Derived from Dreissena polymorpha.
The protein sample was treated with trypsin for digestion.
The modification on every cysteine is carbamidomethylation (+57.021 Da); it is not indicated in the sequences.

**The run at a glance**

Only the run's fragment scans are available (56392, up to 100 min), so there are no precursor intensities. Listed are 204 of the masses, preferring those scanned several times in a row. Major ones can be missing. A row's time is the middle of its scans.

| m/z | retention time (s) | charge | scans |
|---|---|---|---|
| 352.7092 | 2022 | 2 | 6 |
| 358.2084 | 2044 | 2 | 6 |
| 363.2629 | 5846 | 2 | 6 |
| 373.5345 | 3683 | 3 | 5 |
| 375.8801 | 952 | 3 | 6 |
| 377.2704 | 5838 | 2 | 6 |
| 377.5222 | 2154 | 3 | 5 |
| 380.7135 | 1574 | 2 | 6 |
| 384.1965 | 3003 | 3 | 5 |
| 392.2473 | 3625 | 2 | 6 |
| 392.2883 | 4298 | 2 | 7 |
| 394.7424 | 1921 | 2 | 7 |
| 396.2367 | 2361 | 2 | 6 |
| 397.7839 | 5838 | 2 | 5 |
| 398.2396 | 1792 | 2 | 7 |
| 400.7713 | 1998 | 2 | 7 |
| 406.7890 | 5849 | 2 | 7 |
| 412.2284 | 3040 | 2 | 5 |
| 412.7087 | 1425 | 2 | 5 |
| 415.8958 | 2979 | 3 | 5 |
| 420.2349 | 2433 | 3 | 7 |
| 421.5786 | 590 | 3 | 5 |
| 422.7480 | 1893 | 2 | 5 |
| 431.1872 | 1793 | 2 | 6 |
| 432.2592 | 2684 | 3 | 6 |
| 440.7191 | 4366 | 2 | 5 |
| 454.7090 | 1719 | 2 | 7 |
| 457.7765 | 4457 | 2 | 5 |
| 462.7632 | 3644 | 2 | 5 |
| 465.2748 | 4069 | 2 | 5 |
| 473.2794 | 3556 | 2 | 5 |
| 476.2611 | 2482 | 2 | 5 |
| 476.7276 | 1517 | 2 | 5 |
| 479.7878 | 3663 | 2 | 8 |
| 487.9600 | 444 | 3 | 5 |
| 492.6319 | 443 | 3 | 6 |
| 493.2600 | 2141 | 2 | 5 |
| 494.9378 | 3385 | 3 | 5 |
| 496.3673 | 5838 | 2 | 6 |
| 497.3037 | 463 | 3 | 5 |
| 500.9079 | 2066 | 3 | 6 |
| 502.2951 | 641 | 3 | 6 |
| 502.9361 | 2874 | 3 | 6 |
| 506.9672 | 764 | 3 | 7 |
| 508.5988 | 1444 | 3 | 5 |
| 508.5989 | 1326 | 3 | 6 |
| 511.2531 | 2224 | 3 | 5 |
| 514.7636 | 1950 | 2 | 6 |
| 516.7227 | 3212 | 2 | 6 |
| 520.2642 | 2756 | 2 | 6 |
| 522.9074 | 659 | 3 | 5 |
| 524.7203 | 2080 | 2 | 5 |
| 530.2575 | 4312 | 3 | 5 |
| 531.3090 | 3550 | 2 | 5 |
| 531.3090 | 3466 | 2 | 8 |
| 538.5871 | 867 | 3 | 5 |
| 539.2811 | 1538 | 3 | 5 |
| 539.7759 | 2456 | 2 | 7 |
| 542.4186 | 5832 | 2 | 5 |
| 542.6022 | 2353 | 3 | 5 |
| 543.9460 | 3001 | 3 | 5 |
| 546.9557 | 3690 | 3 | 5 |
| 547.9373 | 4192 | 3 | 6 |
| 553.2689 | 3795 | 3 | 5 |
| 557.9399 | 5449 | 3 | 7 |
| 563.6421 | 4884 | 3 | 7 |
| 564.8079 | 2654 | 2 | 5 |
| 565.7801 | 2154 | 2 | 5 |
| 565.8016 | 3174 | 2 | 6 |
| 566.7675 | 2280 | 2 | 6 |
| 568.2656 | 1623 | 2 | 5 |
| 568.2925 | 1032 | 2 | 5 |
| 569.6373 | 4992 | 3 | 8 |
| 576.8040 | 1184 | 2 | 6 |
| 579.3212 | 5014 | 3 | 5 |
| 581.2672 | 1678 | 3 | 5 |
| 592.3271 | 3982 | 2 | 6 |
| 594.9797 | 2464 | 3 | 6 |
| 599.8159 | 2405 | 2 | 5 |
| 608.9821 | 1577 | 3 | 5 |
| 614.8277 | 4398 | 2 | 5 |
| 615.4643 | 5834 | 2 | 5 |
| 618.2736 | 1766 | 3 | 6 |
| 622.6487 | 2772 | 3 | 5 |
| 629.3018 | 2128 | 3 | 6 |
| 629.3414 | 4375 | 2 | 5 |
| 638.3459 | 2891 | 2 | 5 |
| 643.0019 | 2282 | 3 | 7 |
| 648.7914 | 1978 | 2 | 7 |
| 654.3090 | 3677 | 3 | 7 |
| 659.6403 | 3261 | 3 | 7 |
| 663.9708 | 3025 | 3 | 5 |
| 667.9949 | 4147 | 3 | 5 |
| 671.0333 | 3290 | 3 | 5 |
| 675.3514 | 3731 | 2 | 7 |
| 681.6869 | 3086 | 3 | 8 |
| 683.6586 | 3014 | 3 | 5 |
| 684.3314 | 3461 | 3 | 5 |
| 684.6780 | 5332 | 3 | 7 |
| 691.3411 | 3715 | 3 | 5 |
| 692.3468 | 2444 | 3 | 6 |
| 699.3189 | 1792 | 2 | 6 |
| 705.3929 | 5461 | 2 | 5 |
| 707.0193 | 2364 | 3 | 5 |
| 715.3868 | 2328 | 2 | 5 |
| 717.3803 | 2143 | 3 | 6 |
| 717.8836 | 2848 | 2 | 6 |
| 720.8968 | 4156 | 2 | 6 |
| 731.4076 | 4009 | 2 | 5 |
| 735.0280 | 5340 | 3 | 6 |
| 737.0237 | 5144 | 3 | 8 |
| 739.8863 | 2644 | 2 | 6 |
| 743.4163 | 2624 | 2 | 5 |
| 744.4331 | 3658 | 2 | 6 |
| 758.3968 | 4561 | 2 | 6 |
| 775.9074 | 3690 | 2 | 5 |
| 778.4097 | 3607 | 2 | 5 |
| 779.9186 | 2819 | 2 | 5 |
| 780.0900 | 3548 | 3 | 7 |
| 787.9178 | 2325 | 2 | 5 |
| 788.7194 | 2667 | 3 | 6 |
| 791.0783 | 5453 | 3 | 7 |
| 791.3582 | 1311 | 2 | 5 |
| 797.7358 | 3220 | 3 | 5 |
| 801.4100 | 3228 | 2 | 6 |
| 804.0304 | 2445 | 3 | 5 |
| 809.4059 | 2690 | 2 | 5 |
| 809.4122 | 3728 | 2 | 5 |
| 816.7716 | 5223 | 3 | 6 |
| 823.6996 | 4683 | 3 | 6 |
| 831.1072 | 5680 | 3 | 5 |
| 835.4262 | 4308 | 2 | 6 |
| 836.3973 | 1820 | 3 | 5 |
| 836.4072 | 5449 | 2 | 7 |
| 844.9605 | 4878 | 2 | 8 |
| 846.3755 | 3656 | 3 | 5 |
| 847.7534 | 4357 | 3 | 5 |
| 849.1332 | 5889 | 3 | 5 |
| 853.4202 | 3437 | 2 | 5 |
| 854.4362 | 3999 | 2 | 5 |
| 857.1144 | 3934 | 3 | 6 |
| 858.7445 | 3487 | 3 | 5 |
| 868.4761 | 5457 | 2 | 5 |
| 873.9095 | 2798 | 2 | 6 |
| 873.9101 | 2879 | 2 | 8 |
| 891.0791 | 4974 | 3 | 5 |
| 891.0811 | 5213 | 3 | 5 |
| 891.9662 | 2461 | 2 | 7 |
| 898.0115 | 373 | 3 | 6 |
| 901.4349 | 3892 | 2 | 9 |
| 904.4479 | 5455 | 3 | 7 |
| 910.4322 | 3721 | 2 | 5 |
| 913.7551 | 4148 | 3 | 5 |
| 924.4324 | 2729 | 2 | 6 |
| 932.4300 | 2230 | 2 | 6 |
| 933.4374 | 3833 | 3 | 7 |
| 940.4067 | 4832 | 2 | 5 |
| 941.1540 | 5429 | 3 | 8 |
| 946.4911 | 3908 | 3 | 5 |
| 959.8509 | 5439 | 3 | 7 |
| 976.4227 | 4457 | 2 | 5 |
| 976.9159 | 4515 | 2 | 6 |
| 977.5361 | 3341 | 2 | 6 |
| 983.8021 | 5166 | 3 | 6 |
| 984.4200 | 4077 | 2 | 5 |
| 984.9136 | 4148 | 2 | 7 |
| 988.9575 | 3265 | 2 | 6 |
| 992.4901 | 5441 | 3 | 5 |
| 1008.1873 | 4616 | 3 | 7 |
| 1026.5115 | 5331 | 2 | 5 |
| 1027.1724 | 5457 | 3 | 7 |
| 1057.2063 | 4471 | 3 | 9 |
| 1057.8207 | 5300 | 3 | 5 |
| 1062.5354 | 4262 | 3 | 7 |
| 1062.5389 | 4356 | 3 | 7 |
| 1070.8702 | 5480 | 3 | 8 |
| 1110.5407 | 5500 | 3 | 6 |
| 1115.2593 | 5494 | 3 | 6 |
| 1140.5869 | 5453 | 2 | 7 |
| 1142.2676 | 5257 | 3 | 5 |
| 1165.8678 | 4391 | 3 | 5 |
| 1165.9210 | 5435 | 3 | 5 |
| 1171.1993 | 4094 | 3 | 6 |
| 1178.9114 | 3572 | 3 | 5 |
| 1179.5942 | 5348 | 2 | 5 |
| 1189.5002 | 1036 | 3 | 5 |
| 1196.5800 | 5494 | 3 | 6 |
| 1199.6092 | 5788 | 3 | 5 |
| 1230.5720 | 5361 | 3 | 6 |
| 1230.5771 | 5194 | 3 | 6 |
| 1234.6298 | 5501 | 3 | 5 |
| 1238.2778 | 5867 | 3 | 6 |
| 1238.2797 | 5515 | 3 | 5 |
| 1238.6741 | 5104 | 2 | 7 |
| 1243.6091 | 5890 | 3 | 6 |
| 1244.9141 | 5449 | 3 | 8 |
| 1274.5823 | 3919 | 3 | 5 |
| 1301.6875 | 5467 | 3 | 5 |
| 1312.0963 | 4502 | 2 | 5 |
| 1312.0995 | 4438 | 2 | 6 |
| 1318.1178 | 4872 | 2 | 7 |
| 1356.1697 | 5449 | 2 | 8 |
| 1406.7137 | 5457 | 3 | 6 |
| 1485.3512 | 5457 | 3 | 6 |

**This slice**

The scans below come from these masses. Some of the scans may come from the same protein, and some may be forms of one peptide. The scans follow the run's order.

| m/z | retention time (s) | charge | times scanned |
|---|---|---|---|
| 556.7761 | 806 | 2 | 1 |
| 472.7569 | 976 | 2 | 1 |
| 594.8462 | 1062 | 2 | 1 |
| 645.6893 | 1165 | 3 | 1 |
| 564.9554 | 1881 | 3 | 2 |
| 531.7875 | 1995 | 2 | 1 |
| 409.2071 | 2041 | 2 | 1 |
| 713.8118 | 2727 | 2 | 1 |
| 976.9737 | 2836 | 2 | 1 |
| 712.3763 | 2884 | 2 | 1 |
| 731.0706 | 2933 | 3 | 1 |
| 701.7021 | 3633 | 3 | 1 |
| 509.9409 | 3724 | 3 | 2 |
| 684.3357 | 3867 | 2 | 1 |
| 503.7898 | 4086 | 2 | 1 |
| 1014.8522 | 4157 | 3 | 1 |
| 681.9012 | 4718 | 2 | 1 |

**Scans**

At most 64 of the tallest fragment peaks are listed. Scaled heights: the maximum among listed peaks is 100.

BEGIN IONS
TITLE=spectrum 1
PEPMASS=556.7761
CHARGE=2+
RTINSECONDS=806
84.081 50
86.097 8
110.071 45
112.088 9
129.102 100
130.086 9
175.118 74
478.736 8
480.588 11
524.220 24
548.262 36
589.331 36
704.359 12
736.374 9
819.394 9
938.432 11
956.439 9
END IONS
Matched peaks: y1 175.118, y5 589.331, y6 704.359, y7 819.394, y8 956.439, b4 524.220, b6 736.374, b8 938.432, precursor-NH3²⁺ 548.262, immonium L/I 86.097, immonium H 110.071, immonium R-NH3 112.088
Best match: RHDDLVSDR
Est. probability: 99%
Other contenders: none
From: Uncharacterized protein (DPMN_021205, A0A9D4NLN2)

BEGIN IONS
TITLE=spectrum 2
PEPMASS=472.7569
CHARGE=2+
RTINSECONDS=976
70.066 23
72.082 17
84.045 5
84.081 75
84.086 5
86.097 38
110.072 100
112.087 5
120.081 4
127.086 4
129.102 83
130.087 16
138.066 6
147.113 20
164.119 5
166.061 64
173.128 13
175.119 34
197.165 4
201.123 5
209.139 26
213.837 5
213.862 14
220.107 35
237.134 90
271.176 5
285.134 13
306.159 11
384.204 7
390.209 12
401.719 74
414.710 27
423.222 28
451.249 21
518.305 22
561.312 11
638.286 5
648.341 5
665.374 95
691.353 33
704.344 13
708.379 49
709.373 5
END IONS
Matched peaks: y1 175.119, y3 390.209, y4 561.312, y5 708.379, y6²⁺ 423.222, b2 237.134, b3 384.204, y5-NH3 691.353, y6-NH3²⁺ 414.710, a2 209.139, immonium V 72.082, immonium H 110.072, immonium R-NH3 112.087, immonium F 120.081
Best match: VHFK[Carbamyl]NTR
Est. probability: 90%
Other contenders: none
From: Large ribosomal subunit protein uL22 (DPMN_110398, A0A9D4KBY9)

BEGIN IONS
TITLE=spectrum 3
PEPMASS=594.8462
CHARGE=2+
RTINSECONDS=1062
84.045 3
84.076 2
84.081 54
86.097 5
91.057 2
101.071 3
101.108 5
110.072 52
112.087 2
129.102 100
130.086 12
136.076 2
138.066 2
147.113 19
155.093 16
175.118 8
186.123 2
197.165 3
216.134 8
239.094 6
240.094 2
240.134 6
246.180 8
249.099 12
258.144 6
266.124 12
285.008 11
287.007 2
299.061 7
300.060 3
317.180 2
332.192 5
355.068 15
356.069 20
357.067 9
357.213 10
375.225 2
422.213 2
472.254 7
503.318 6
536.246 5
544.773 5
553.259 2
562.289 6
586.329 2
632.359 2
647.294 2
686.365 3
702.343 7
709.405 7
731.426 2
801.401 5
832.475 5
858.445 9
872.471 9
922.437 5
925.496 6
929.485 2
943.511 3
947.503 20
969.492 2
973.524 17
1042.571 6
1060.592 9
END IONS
Matched peaks: y1 147.113, y2 246.180, y3 375.225, y4 503.318, y5 632.359, y6 731.426, y7 832.475, y8 947.503, y9 1060.592, b3 357.213, b6 686.365, b8 943.511, b8²⁺ 472.254, b9 1042.571, y1-H2O 129.102, y1-NH3 130.086, y8-H2O 929.485, b8-H2O 925.496, a1 101.108, precursor-NH3²⁺ 586.329, immonium E-H2O 84.045, immonium K-NH3 84.081, immonium L/I 86.097
Best match: KLDTVEKEVK
Est. probability: 99%
Other contenders: none
From: Oligomycin sensitivity conferral protein (DPMN_053814, A0A9D4HQM4)

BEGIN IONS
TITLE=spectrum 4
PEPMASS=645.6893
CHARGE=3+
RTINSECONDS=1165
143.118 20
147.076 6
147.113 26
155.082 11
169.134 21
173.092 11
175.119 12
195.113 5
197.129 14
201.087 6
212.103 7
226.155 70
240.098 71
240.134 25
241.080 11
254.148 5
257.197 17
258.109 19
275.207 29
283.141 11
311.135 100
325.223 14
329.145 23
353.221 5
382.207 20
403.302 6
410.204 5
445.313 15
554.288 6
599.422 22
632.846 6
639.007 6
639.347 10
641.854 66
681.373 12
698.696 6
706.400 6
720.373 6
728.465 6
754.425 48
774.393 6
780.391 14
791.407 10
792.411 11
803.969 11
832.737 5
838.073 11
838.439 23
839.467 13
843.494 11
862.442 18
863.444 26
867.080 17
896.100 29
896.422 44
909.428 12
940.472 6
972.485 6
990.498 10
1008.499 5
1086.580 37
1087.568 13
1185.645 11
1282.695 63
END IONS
Matched peaks: y1 147.113, y2 275.207, y3 403.302, y5 599.422, y6 728.465, y7 843.494, y10 1086.580, y11 1185.645, y12 1282.695, y12²⁺ 641.854, y14²⁺ 754.425, y15²⁺ 803.969, b2 258.109, b3 329.145, y2-H2O 257.197, y12-H2O²⁺ 632.846, b2-H2O 240.098, b2-NH3 241.080, b3-H2O 311.135, b4-H2O 410.204, int. VP-CO 169.134, int. VP 197.129, int. PK 226.155, int. PVG 254.148, int. VPK 325.223
Best match: EQAVPKPVGGEDEPVKKK
Est. probability: 99%
Other contenders: none
From: Large ribosomal subunit protein uL22 (DPMN_110398, A0A9D4KBY9)

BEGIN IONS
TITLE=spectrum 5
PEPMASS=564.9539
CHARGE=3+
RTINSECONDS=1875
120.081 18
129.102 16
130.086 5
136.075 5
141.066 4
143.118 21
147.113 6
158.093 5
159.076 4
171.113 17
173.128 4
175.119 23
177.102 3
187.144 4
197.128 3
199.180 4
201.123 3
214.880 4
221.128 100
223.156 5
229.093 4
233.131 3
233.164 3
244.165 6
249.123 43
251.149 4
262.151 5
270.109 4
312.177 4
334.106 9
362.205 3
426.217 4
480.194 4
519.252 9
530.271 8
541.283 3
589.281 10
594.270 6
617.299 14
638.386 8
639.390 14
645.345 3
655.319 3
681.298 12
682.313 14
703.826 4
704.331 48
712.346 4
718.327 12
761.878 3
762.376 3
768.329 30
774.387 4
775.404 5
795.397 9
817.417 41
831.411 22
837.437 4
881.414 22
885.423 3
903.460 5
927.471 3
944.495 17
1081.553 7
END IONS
Matched peaks: y1 175.119, y2 312.177, y3 426.217, y4 589.281, y5 718.327, y6 831.411, y7 944.495, y8 1081.553, y8²⁺ 541.283, y10²⁺ 655.319, y11²⁺ 712.346, y12²⁺ 761.878, b2 171.113, y1-NH3 158.093, y7-NH3 927.471, y11-NH3²⁺ 703.826, a2 143.118, int. NNNH 480.194, immonium Y 136.075, y12²⁺+i 762.376
Best match: VAVNNNHLLEYNHR
Est. probability: 90%
Other contenders: none
From: Galectin (DPMN_130760, A0A9D4H5P5)

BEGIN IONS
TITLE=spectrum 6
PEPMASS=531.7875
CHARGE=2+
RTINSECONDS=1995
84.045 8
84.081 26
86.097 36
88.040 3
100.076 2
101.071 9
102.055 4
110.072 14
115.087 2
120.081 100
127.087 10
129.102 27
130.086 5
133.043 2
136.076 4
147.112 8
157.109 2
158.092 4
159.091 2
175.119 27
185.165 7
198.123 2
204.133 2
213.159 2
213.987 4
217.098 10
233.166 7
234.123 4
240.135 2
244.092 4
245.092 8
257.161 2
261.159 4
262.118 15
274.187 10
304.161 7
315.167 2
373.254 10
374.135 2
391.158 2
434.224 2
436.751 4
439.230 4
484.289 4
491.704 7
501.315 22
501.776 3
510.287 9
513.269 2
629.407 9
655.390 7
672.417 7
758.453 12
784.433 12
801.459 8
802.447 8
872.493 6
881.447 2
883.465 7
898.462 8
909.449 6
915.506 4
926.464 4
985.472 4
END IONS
Matched peaks: y1 175.119, y2 274.187, y3 373.254, y4 501.315, y5 672.417, y6 801.459, y7 915.506, b2 262.118, b3 391.158, y1-H2O 157.109, y1-NH3 158.092, y2-NH3 257.161, y4-NH3 484.289, y5-NH3 655.390, y6-NH3 784.433, y7-NH3 898.462, b2-NH3 245.092, b3-NH3 374.135, a2 234.123, int. NE 244.092, immonium E-H2O 84.045, immonium Q 101.071, immonium E 102.055, immonium F 120.081
Best match: FNEK[Carbamyl]QVVR
Est. probability: 90%
Other contenders: none
From: Galectin (DPMN_130760, A0A9D4H5P5)

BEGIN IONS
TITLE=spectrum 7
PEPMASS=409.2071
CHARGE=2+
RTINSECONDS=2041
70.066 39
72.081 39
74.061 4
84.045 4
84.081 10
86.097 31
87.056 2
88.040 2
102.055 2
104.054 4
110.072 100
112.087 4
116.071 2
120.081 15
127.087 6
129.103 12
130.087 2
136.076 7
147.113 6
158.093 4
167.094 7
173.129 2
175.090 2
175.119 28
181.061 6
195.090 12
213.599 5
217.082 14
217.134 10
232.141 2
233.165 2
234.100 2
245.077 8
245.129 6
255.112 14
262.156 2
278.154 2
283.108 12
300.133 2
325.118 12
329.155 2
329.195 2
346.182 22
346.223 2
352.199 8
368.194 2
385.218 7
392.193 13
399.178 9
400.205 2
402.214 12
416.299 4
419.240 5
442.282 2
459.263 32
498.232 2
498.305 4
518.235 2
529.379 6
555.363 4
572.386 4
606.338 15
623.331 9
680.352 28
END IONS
Matched peaks: y1 175.119, y3 419.240, y5 623.331, y6 680.352, b2 195.090, b4 399.178, y1-NH3 158.093, y3-NH3 402.214, b3-H2O 234.100, a2 167.094, precursor-H2O²⁺ 400.205, int. FP-CO 217.134, int. FP 245.129, immonium P 70.066, immonium H 110.072, immonium R-NH3 112.087, immonium F 120.081
Best match: HGGFPFR
Est. probability: 90%
Other contenders: none
From: Galectin (DPMN_130760, A0A9D4H5P5)

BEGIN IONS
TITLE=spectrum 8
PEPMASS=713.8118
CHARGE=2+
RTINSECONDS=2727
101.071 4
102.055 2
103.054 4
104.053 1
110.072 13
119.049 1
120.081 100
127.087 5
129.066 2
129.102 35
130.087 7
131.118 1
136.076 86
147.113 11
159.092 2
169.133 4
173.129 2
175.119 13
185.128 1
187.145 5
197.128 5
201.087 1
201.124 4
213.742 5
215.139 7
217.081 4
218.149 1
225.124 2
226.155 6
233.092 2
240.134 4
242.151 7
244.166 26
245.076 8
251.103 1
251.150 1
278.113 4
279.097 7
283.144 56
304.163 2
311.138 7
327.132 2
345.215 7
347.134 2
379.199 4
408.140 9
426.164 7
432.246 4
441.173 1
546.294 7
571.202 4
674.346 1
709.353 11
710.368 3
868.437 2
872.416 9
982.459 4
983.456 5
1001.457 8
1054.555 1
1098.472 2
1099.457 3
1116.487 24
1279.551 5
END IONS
Matched peaks: y1 147.113, y2 244.166, y3 345.215, y4 432.246, y5 546.294, y6 709.353, y7 872.416, y8 1001.457, y9 1116.487, y10 1279.551, b2 311.138, b3 426.164, y1-H2O 129.102, y1-NH3 130.087, y2-H2O 226.155, y8-H2O 983.456, y9-H2O 1098.472, y9-NH3 1099.457, a2 283.144, int. DE-CO 217.081, int. DE 245.076, int. YD-CO 251.103, int. YN 278.113, int. YD 279.097, int. YY 327.132, int. YDE 408.140, int. YDEY 571.202, immonium E 102.055, immonium F 120.081, immonium Y 136.076
Best match: FYDEYYNSTPK
Est. probability: 99%
Other contenders: none
From: Dolichyl-diphosphooligosaccharide--protein glycosyltransferase subunit DAD1 (DPMN_070526, A0A9D3Z643)

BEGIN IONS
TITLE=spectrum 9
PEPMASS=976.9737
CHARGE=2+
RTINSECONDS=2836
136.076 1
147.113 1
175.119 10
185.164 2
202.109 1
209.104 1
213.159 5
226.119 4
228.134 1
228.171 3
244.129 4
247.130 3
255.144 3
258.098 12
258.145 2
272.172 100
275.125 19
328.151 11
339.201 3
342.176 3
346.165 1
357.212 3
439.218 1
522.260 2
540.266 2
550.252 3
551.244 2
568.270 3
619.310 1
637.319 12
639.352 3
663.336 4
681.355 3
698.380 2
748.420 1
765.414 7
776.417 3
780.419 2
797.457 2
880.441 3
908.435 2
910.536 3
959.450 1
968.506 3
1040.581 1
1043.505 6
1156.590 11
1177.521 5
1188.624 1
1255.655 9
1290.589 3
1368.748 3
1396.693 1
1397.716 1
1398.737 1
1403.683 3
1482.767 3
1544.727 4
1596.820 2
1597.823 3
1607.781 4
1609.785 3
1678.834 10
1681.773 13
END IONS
Matched peaks: y1 175.119, y2 272.172, y11 1177.521, y12 1290.589, y13 1403.683, y15 1607.781, y16 1678.834, y17²⁺ 908.435, b2 275.125, b3 346.165, b5 550.252, b6 663.336, b7 776.417, b16 1681.773, y2-NH3 255.144, b3-H2O 328.151, a2 247.130, a5 522.260, a7 748.420, int. HA 209.104
Best match: HHAGFLISLQCGGSTDPR
Est. probability: 90%
Other contenders: none
From: Galectin (DPMN_130760, A0A9D4H5P5)
Probably mixed in: DKLNNLVLYDKPTYEK, charge 2, m/z 977.02; its peaks: y1 147.113, b2 244.129, b3 357.212, y3 439.218, y4 540.266, y5 637.319, b6 698.380, y6 765.414, y7 880.441, b8 910.536, y8 1043.505, y9 1156.590, b10 1188.624, y10 1255.655, y11 1368.748, y13 1596.820

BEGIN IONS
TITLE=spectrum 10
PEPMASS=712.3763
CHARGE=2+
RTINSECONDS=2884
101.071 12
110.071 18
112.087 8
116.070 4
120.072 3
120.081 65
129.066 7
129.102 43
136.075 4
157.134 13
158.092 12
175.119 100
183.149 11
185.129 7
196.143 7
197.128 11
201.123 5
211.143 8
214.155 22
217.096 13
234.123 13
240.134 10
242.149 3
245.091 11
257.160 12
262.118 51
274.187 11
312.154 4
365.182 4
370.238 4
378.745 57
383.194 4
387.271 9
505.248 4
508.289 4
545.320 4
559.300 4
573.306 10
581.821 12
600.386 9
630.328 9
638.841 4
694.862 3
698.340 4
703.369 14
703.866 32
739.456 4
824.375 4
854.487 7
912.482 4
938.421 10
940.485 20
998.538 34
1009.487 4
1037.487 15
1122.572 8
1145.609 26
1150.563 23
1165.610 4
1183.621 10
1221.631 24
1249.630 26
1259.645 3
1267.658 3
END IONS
Matched peaks: y1 175.119, y2 274.187, y3 387.271, y5 600.386, y6²⁺ 378.745, y9²⁺ 508.289, y10²⁺ 581.821, y11²⁺ 638.841, b2 262.118, b7 824.375, b8 938.421, b9 1037.487, b10 1150.563, b11 1249.630, y1-NH3 158.092, y2-NH3 257.160, y6-NH3 739.456, y7-NH3 854.487, y9-NH3 998.538, y10-NH3 1145.609, y10-NH3²⁺ 573.306, y11-NH3 1259.645, y11-NH3²⁺ 630.328, b2-NH3 245.091, a2 234.123, a9 1009.487, a10 1122.572, a11 1221.631, precursor-H2O²⁺ 703.369, precursor-NH3²⁺ 703.866, immonium R-NH3 112.087, immonium F 120.081
Best match: FNFGSDRNVIVR
Est. probability: 99%
Other contenders: none
From: Galectin (DPMN_130760, A0A9D4H5P5)

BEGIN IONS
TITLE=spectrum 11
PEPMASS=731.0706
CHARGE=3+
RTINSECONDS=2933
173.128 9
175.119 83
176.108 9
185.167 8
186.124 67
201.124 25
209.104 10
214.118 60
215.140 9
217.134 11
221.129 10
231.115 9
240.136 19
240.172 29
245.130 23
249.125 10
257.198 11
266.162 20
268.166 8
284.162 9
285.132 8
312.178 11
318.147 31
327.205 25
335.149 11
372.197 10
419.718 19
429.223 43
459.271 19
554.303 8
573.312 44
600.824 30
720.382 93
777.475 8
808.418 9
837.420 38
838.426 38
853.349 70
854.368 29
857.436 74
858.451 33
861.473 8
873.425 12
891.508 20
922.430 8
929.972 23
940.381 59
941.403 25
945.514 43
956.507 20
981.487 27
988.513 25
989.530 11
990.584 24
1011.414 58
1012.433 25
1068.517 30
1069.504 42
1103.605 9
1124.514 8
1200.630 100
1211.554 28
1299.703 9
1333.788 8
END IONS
Matched peaks: y1 175.119, y5 459.271, y6 573.312, y7 720.382, y8 857.436, y8²⁺ 429.223, y9 956.507, y11 1200.630, y11²⁺ 600.824, y12 1299.703, b2 214.118, b3 327.205, b8 891.508, b9 990.584, b12 1333.788, a2 186.124, int. AH 209.104, int. PF-CO 217.134, int. PF 245.130, int. HK 266.162
Best match: NVIAHKEVVPFVHFNGAVGR selected as M+1
Est. probability: 99%
Other contenders: none
From: Large ribosomal subunit protein uL22 (DPMN_110398, A0A9D4KBY9)

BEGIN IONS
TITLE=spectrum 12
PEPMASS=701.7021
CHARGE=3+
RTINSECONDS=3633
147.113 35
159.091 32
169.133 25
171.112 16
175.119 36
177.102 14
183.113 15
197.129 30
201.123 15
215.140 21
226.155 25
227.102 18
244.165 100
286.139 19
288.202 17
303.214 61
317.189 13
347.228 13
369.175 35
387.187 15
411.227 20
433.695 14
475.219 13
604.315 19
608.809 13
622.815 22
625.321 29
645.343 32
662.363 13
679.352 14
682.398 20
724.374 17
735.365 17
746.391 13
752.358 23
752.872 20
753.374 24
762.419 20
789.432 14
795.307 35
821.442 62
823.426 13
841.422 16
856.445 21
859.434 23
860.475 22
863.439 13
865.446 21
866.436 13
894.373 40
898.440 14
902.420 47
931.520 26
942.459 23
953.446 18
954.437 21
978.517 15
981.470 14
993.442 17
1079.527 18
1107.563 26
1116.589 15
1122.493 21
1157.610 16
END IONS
Matched peaks: y1 147.113, y2 244.165, y7 746.391, b2 171.112, b3 286.139, b4 387.187, b7 752.358, b8 865.446, b9 978.517, b10 1107.563, b11²⁺ 622.815, b12²⁺ 679.352, b13²⁺ 752.872, b15²⁺ 859.434, y2-H2O 226.155, b4-H2O 369.175, b13²⁺+i 753.374
Best match: GLDTDHLIIEHIM[Oxidation]VNAAPK
Est. probability: 99%
Other contenders: none
From: Large ribosomal subunit protein uL22 (DPMN_110398, A0A9D4KBY9)

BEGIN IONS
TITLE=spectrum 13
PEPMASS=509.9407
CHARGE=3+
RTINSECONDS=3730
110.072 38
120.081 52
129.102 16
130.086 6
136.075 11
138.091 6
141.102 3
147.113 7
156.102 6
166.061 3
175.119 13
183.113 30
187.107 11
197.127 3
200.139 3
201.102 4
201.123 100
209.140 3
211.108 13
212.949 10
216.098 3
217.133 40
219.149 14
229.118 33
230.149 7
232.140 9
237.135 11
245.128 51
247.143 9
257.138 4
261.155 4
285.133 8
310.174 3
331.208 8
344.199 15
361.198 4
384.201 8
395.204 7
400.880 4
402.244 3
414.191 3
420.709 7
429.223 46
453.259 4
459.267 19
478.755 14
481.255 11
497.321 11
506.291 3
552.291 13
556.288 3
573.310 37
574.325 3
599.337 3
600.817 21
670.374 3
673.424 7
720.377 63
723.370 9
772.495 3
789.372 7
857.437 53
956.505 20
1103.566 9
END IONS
Matched peaks: y1 175.119, y2 232.140, y3 331.208, y4 402.244, y5 459.267, y6 573.310, y7 720.377, y8 857.437, y8²⁺ 429.223, y9 956.505, y9²⁺ 478.755, y10 1103.566, y10²⁺ 552.291, y11²⁺ 600.817, y11³⁺ 400.880, b2 229.118, y6-NH3 556.288, y8-NH3²⁺ 420.709, b2-H2O 211.108, b3-H2O 310.174, a2 201.123, int. VP 197.127, int. VH-CO 209.140, int. PF-CO 217.133, int. FV-CO 219.149, int. VH 237.135, int. PF 245.128, int. FV 247.143, int. HF-CO 257.138, int. HF 285.133, int. VPF 344.199, int. FVH 384.201, int. PFVH 481.255, immonium H 110.072, immonium F 120.081
Best match: EVVPFVHFNGAVGR
Est. probability: 99%
Other contenders: none
From: Large ribosomal subunit protein uL22 (DPMN_110398, A0A9D4KBY9)

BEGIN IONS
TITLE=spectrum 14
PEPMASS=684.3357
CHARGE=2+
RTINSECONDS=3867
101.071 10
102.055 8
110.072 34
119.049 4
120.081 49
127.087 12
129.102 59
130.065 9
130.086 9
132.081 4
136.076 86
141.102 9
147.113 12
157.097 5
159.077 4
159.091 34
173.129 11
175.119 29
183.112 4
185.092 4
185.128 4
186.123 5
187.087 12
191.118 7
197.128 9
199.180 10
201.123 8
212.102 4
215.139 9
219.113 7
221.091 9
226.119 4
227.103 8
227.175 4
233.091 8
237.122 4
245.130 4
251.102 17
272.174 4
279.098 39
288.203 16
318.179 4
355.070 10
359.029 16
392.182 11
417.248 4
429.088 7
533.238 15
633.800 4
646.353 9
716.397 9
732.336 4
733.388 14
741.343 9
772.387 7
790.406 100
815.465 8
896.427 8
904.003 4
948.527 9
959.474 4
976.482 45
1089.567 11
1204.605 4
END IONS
Matched peaks: y1 175.119, y2 288.203, y3 417.248, y5 646.353, y6 733.388, y7 790.406, y8 976.482, y9 1089.567, y10 1204.605, b2 279.098, b3 392.182, a2 251.102, immonium Q 101.071, immonium E 102.055, immonium Y 136.076, immonium W 159.091
Best match: YDLWGSTQEIR
Est. probability: 99%
Other contenders: none
From: FAD-binding FR-type domain-containing protein (DPMN_051973, A0A9D4HML9)

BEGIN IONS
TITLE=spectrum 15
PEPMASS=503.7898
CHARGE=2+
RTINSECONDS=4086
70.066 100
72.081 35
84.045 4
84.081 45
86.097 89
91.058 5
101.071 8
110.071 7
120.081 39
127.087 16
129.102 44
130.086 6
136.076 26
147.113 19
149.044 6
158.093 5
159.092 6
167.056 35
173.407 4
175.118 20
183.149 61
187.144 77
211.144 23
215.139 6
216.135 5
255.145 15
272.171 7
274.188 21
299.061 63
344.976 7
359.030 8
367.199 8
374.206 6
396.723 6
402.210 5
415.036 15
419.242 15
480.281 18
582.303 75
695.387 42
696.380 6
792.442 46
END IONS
Matched peaks: y1 175.118, y2 272.171, y3 419.242, y4 582.303, y5 695.387, y6 792.442, y6²⁺ 396.723, b2 215.139, y1-NH3 158.093, y2-NH3 255.145, y3-NH3 402.210, a2 187.144, int. LP-CO 183.149, int. LP 211.144, int. PLY 374.206, immonium P 70.066, immonium L/I 86.097, immonium F 120.081, immonium Y 136.076
Best match: TLPLYFPR
Est. probability: 99%
Other contenders: none
From: Protein GDAP2 homolog (DPMN_013051, A0A9D4S3B0)

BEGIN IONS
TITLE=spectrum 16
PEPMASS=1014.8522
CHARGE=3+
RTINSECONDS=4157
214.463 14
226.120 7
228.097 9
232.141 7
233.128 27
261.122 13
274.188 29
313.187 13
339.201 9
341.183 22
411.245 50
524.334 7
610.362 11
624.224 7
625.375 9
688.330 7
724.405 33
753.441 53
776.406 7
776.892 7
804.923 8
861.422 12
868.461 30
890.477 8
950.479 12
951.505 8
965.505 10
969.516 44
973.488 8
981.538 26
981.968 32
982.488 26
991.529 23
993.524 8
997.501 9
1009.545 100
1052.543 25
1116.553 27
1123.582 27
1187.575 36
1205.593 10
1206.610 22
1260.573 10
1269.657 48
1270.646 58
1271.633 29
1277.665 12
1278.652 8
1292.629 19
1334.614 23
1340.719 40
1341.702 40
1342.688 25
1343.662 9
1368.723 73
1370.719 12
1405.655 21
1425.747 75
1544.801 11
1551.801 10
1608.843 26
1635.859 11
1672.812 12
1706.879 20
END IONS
Matched peaks: y2 274.188, y3 411.245, y4 524.334, y5 625.375, y5²⁺ 313.187, y7 753.441, y8 868.461, y9 969.516, y13 1343.662, y9-H2O 951.505
Best match: MANTVRNPSTPYVGPISVGMTDGATIHVR selected as M+1
Est. probability: 85%
Other contenders: none
From: Galectin (DPMN_130760, A0A9D4H5P5)

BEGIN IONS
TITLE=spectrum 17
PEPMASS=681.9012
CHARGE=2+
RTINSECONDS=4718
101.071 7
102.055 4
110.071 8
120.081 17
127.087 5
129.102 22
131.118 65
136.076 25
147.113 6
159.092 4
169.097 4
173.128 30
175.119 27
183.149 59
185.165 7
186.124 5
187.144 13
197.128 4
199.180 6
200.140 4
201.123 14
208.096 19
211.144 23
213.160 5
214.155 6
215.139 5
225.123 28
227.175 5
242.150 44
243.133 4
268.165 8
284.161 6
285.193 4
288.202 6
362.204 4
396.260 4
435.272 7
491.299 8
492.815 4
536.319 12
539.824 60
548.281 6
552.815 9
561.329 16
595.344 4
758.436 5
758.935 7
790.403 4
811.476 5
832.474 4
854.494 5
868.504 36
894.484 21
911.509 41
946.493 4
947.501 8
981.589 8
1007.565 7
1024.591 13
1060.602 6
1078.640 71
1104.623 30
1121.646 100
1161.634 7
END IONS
Matched peaks: y1 175.119, y2 288.202, y3 435.272, y4 536.319, y6 854.494, y7 911.509, y8 1024.591, y9 1121.646, y9²⁺ 561.329, b2 242.150, y7-NH3 894.484, y8-NH3 1007.565, y9-NH3 1104.623, y9-NH3²⁺ 552.815, b2-NH3 225.123, b5-H2O 491.299, a2 214.155, int. PLG 268.165, immonium Q 101.071, immonium F 120.081
Best match: LQPLGK[Carbamyl]FTFLR
Est. probability: 90%
Other contenders: none
From: Galectin (DPMN_130760, A0A9D4H5P5)

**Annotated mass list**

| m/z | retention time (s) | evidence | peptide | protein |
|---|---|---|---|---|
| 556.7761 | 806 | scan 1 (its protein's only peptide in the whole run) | RHDDLVSDR | Uncharacterized protein (A0A9D4NLN2) (rests on one peptide) |
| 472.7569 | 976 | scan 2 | VHFK[Carbamyl]NTR | Large ribosomal subunit protein uL22 (A0A9D4KBY9) |
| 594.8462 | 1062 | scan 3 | KLDTVEKEVK | Oligomycin sensitivity conferral protein (A0A9D4HQM4) |
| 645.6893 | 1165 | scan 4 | EQAVPKPVGGEDEPVKKK | Large ribosomal subunit protein uL22 (A0A9D4KBY9) |
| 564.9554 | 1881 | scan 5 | VAVNNNHLLEYNHR | Galectin (A0A9D4H5P5) |
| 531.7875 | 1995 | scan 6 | FNEK[Carbamyl]QVVR | Galectin (A0A9D4H5P5) |
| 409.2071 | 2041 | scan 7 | HGGFPFR | Galectin (A0A9D4H5P5) |
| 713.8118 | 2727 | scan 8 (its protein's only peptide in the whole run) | FYDEYYNSTPK | Dolichyl-diphosphooligosaccharide--protein glycosyltransferase subunit DAD1 (A0A9D3Z643) (rests on one peptide) |
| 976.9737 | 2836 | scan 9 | HHAGFLISLQCGGSTDPR | Galectin (A0A9D4H5P5) |
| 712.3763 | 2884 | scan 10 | FNFGSDRNVIVR | Galectin (A0A9D4H5P5) |
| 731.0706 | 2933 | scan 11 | NVIAHKEVVPFVHFNGAVGR selected as M+1 | Large ribosomal subunit protein uL22 (A0A9D4KBY9) |
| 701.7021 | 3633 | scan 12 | GLDTDHLIIEHIM[Oxidation]VNAAPK | Large ribosomal subunit protein uL22 (A0A9D4KBY9) |
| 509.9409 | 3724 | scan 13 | EVVPFVHFNGAVGR | Large ribosomal subunit protein uL22 (A0A9D4KBY9) |
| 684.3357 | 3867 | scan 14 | YDLWGSTQEIR | FAD-binding FR-type domain-containing protein (A0A9D4HML9) |
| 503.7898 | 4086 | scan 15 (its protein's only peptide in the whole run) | TLPLYFPR | Protein GDAP2 homolog (A0A9D4S3B0) (rests on one peptide) |
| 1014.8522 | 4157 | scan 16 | MANTVRNPSTPYVGPISVGMTDGATIHVR selected as M+1 | Galectin (A0A9D4H5P5) |
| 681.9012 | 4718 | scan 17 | LQPLGK[Carbamyl]FTFLR | Galectin (A0A9D4H5P5) |

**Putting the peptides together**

- Scans 2, 4, 11, 12 and 13: 5 peptides of Large ribosomal subunit protein uL22 (DPMN_110398, A0A9D4KBY9). These scans cover residues 24-30, 50-69, 106-124 and 154-171 of its 186 residues.
- Scans 5, 6, 7, 9, 10, 16 and 17: 7 peptides of Galectin (DPMN_130760, A0A9D4H5P5). These scans cover residues 1-29, 35-52, 63-70, 84-90, 220-231 and 270-294 of its 307 residues.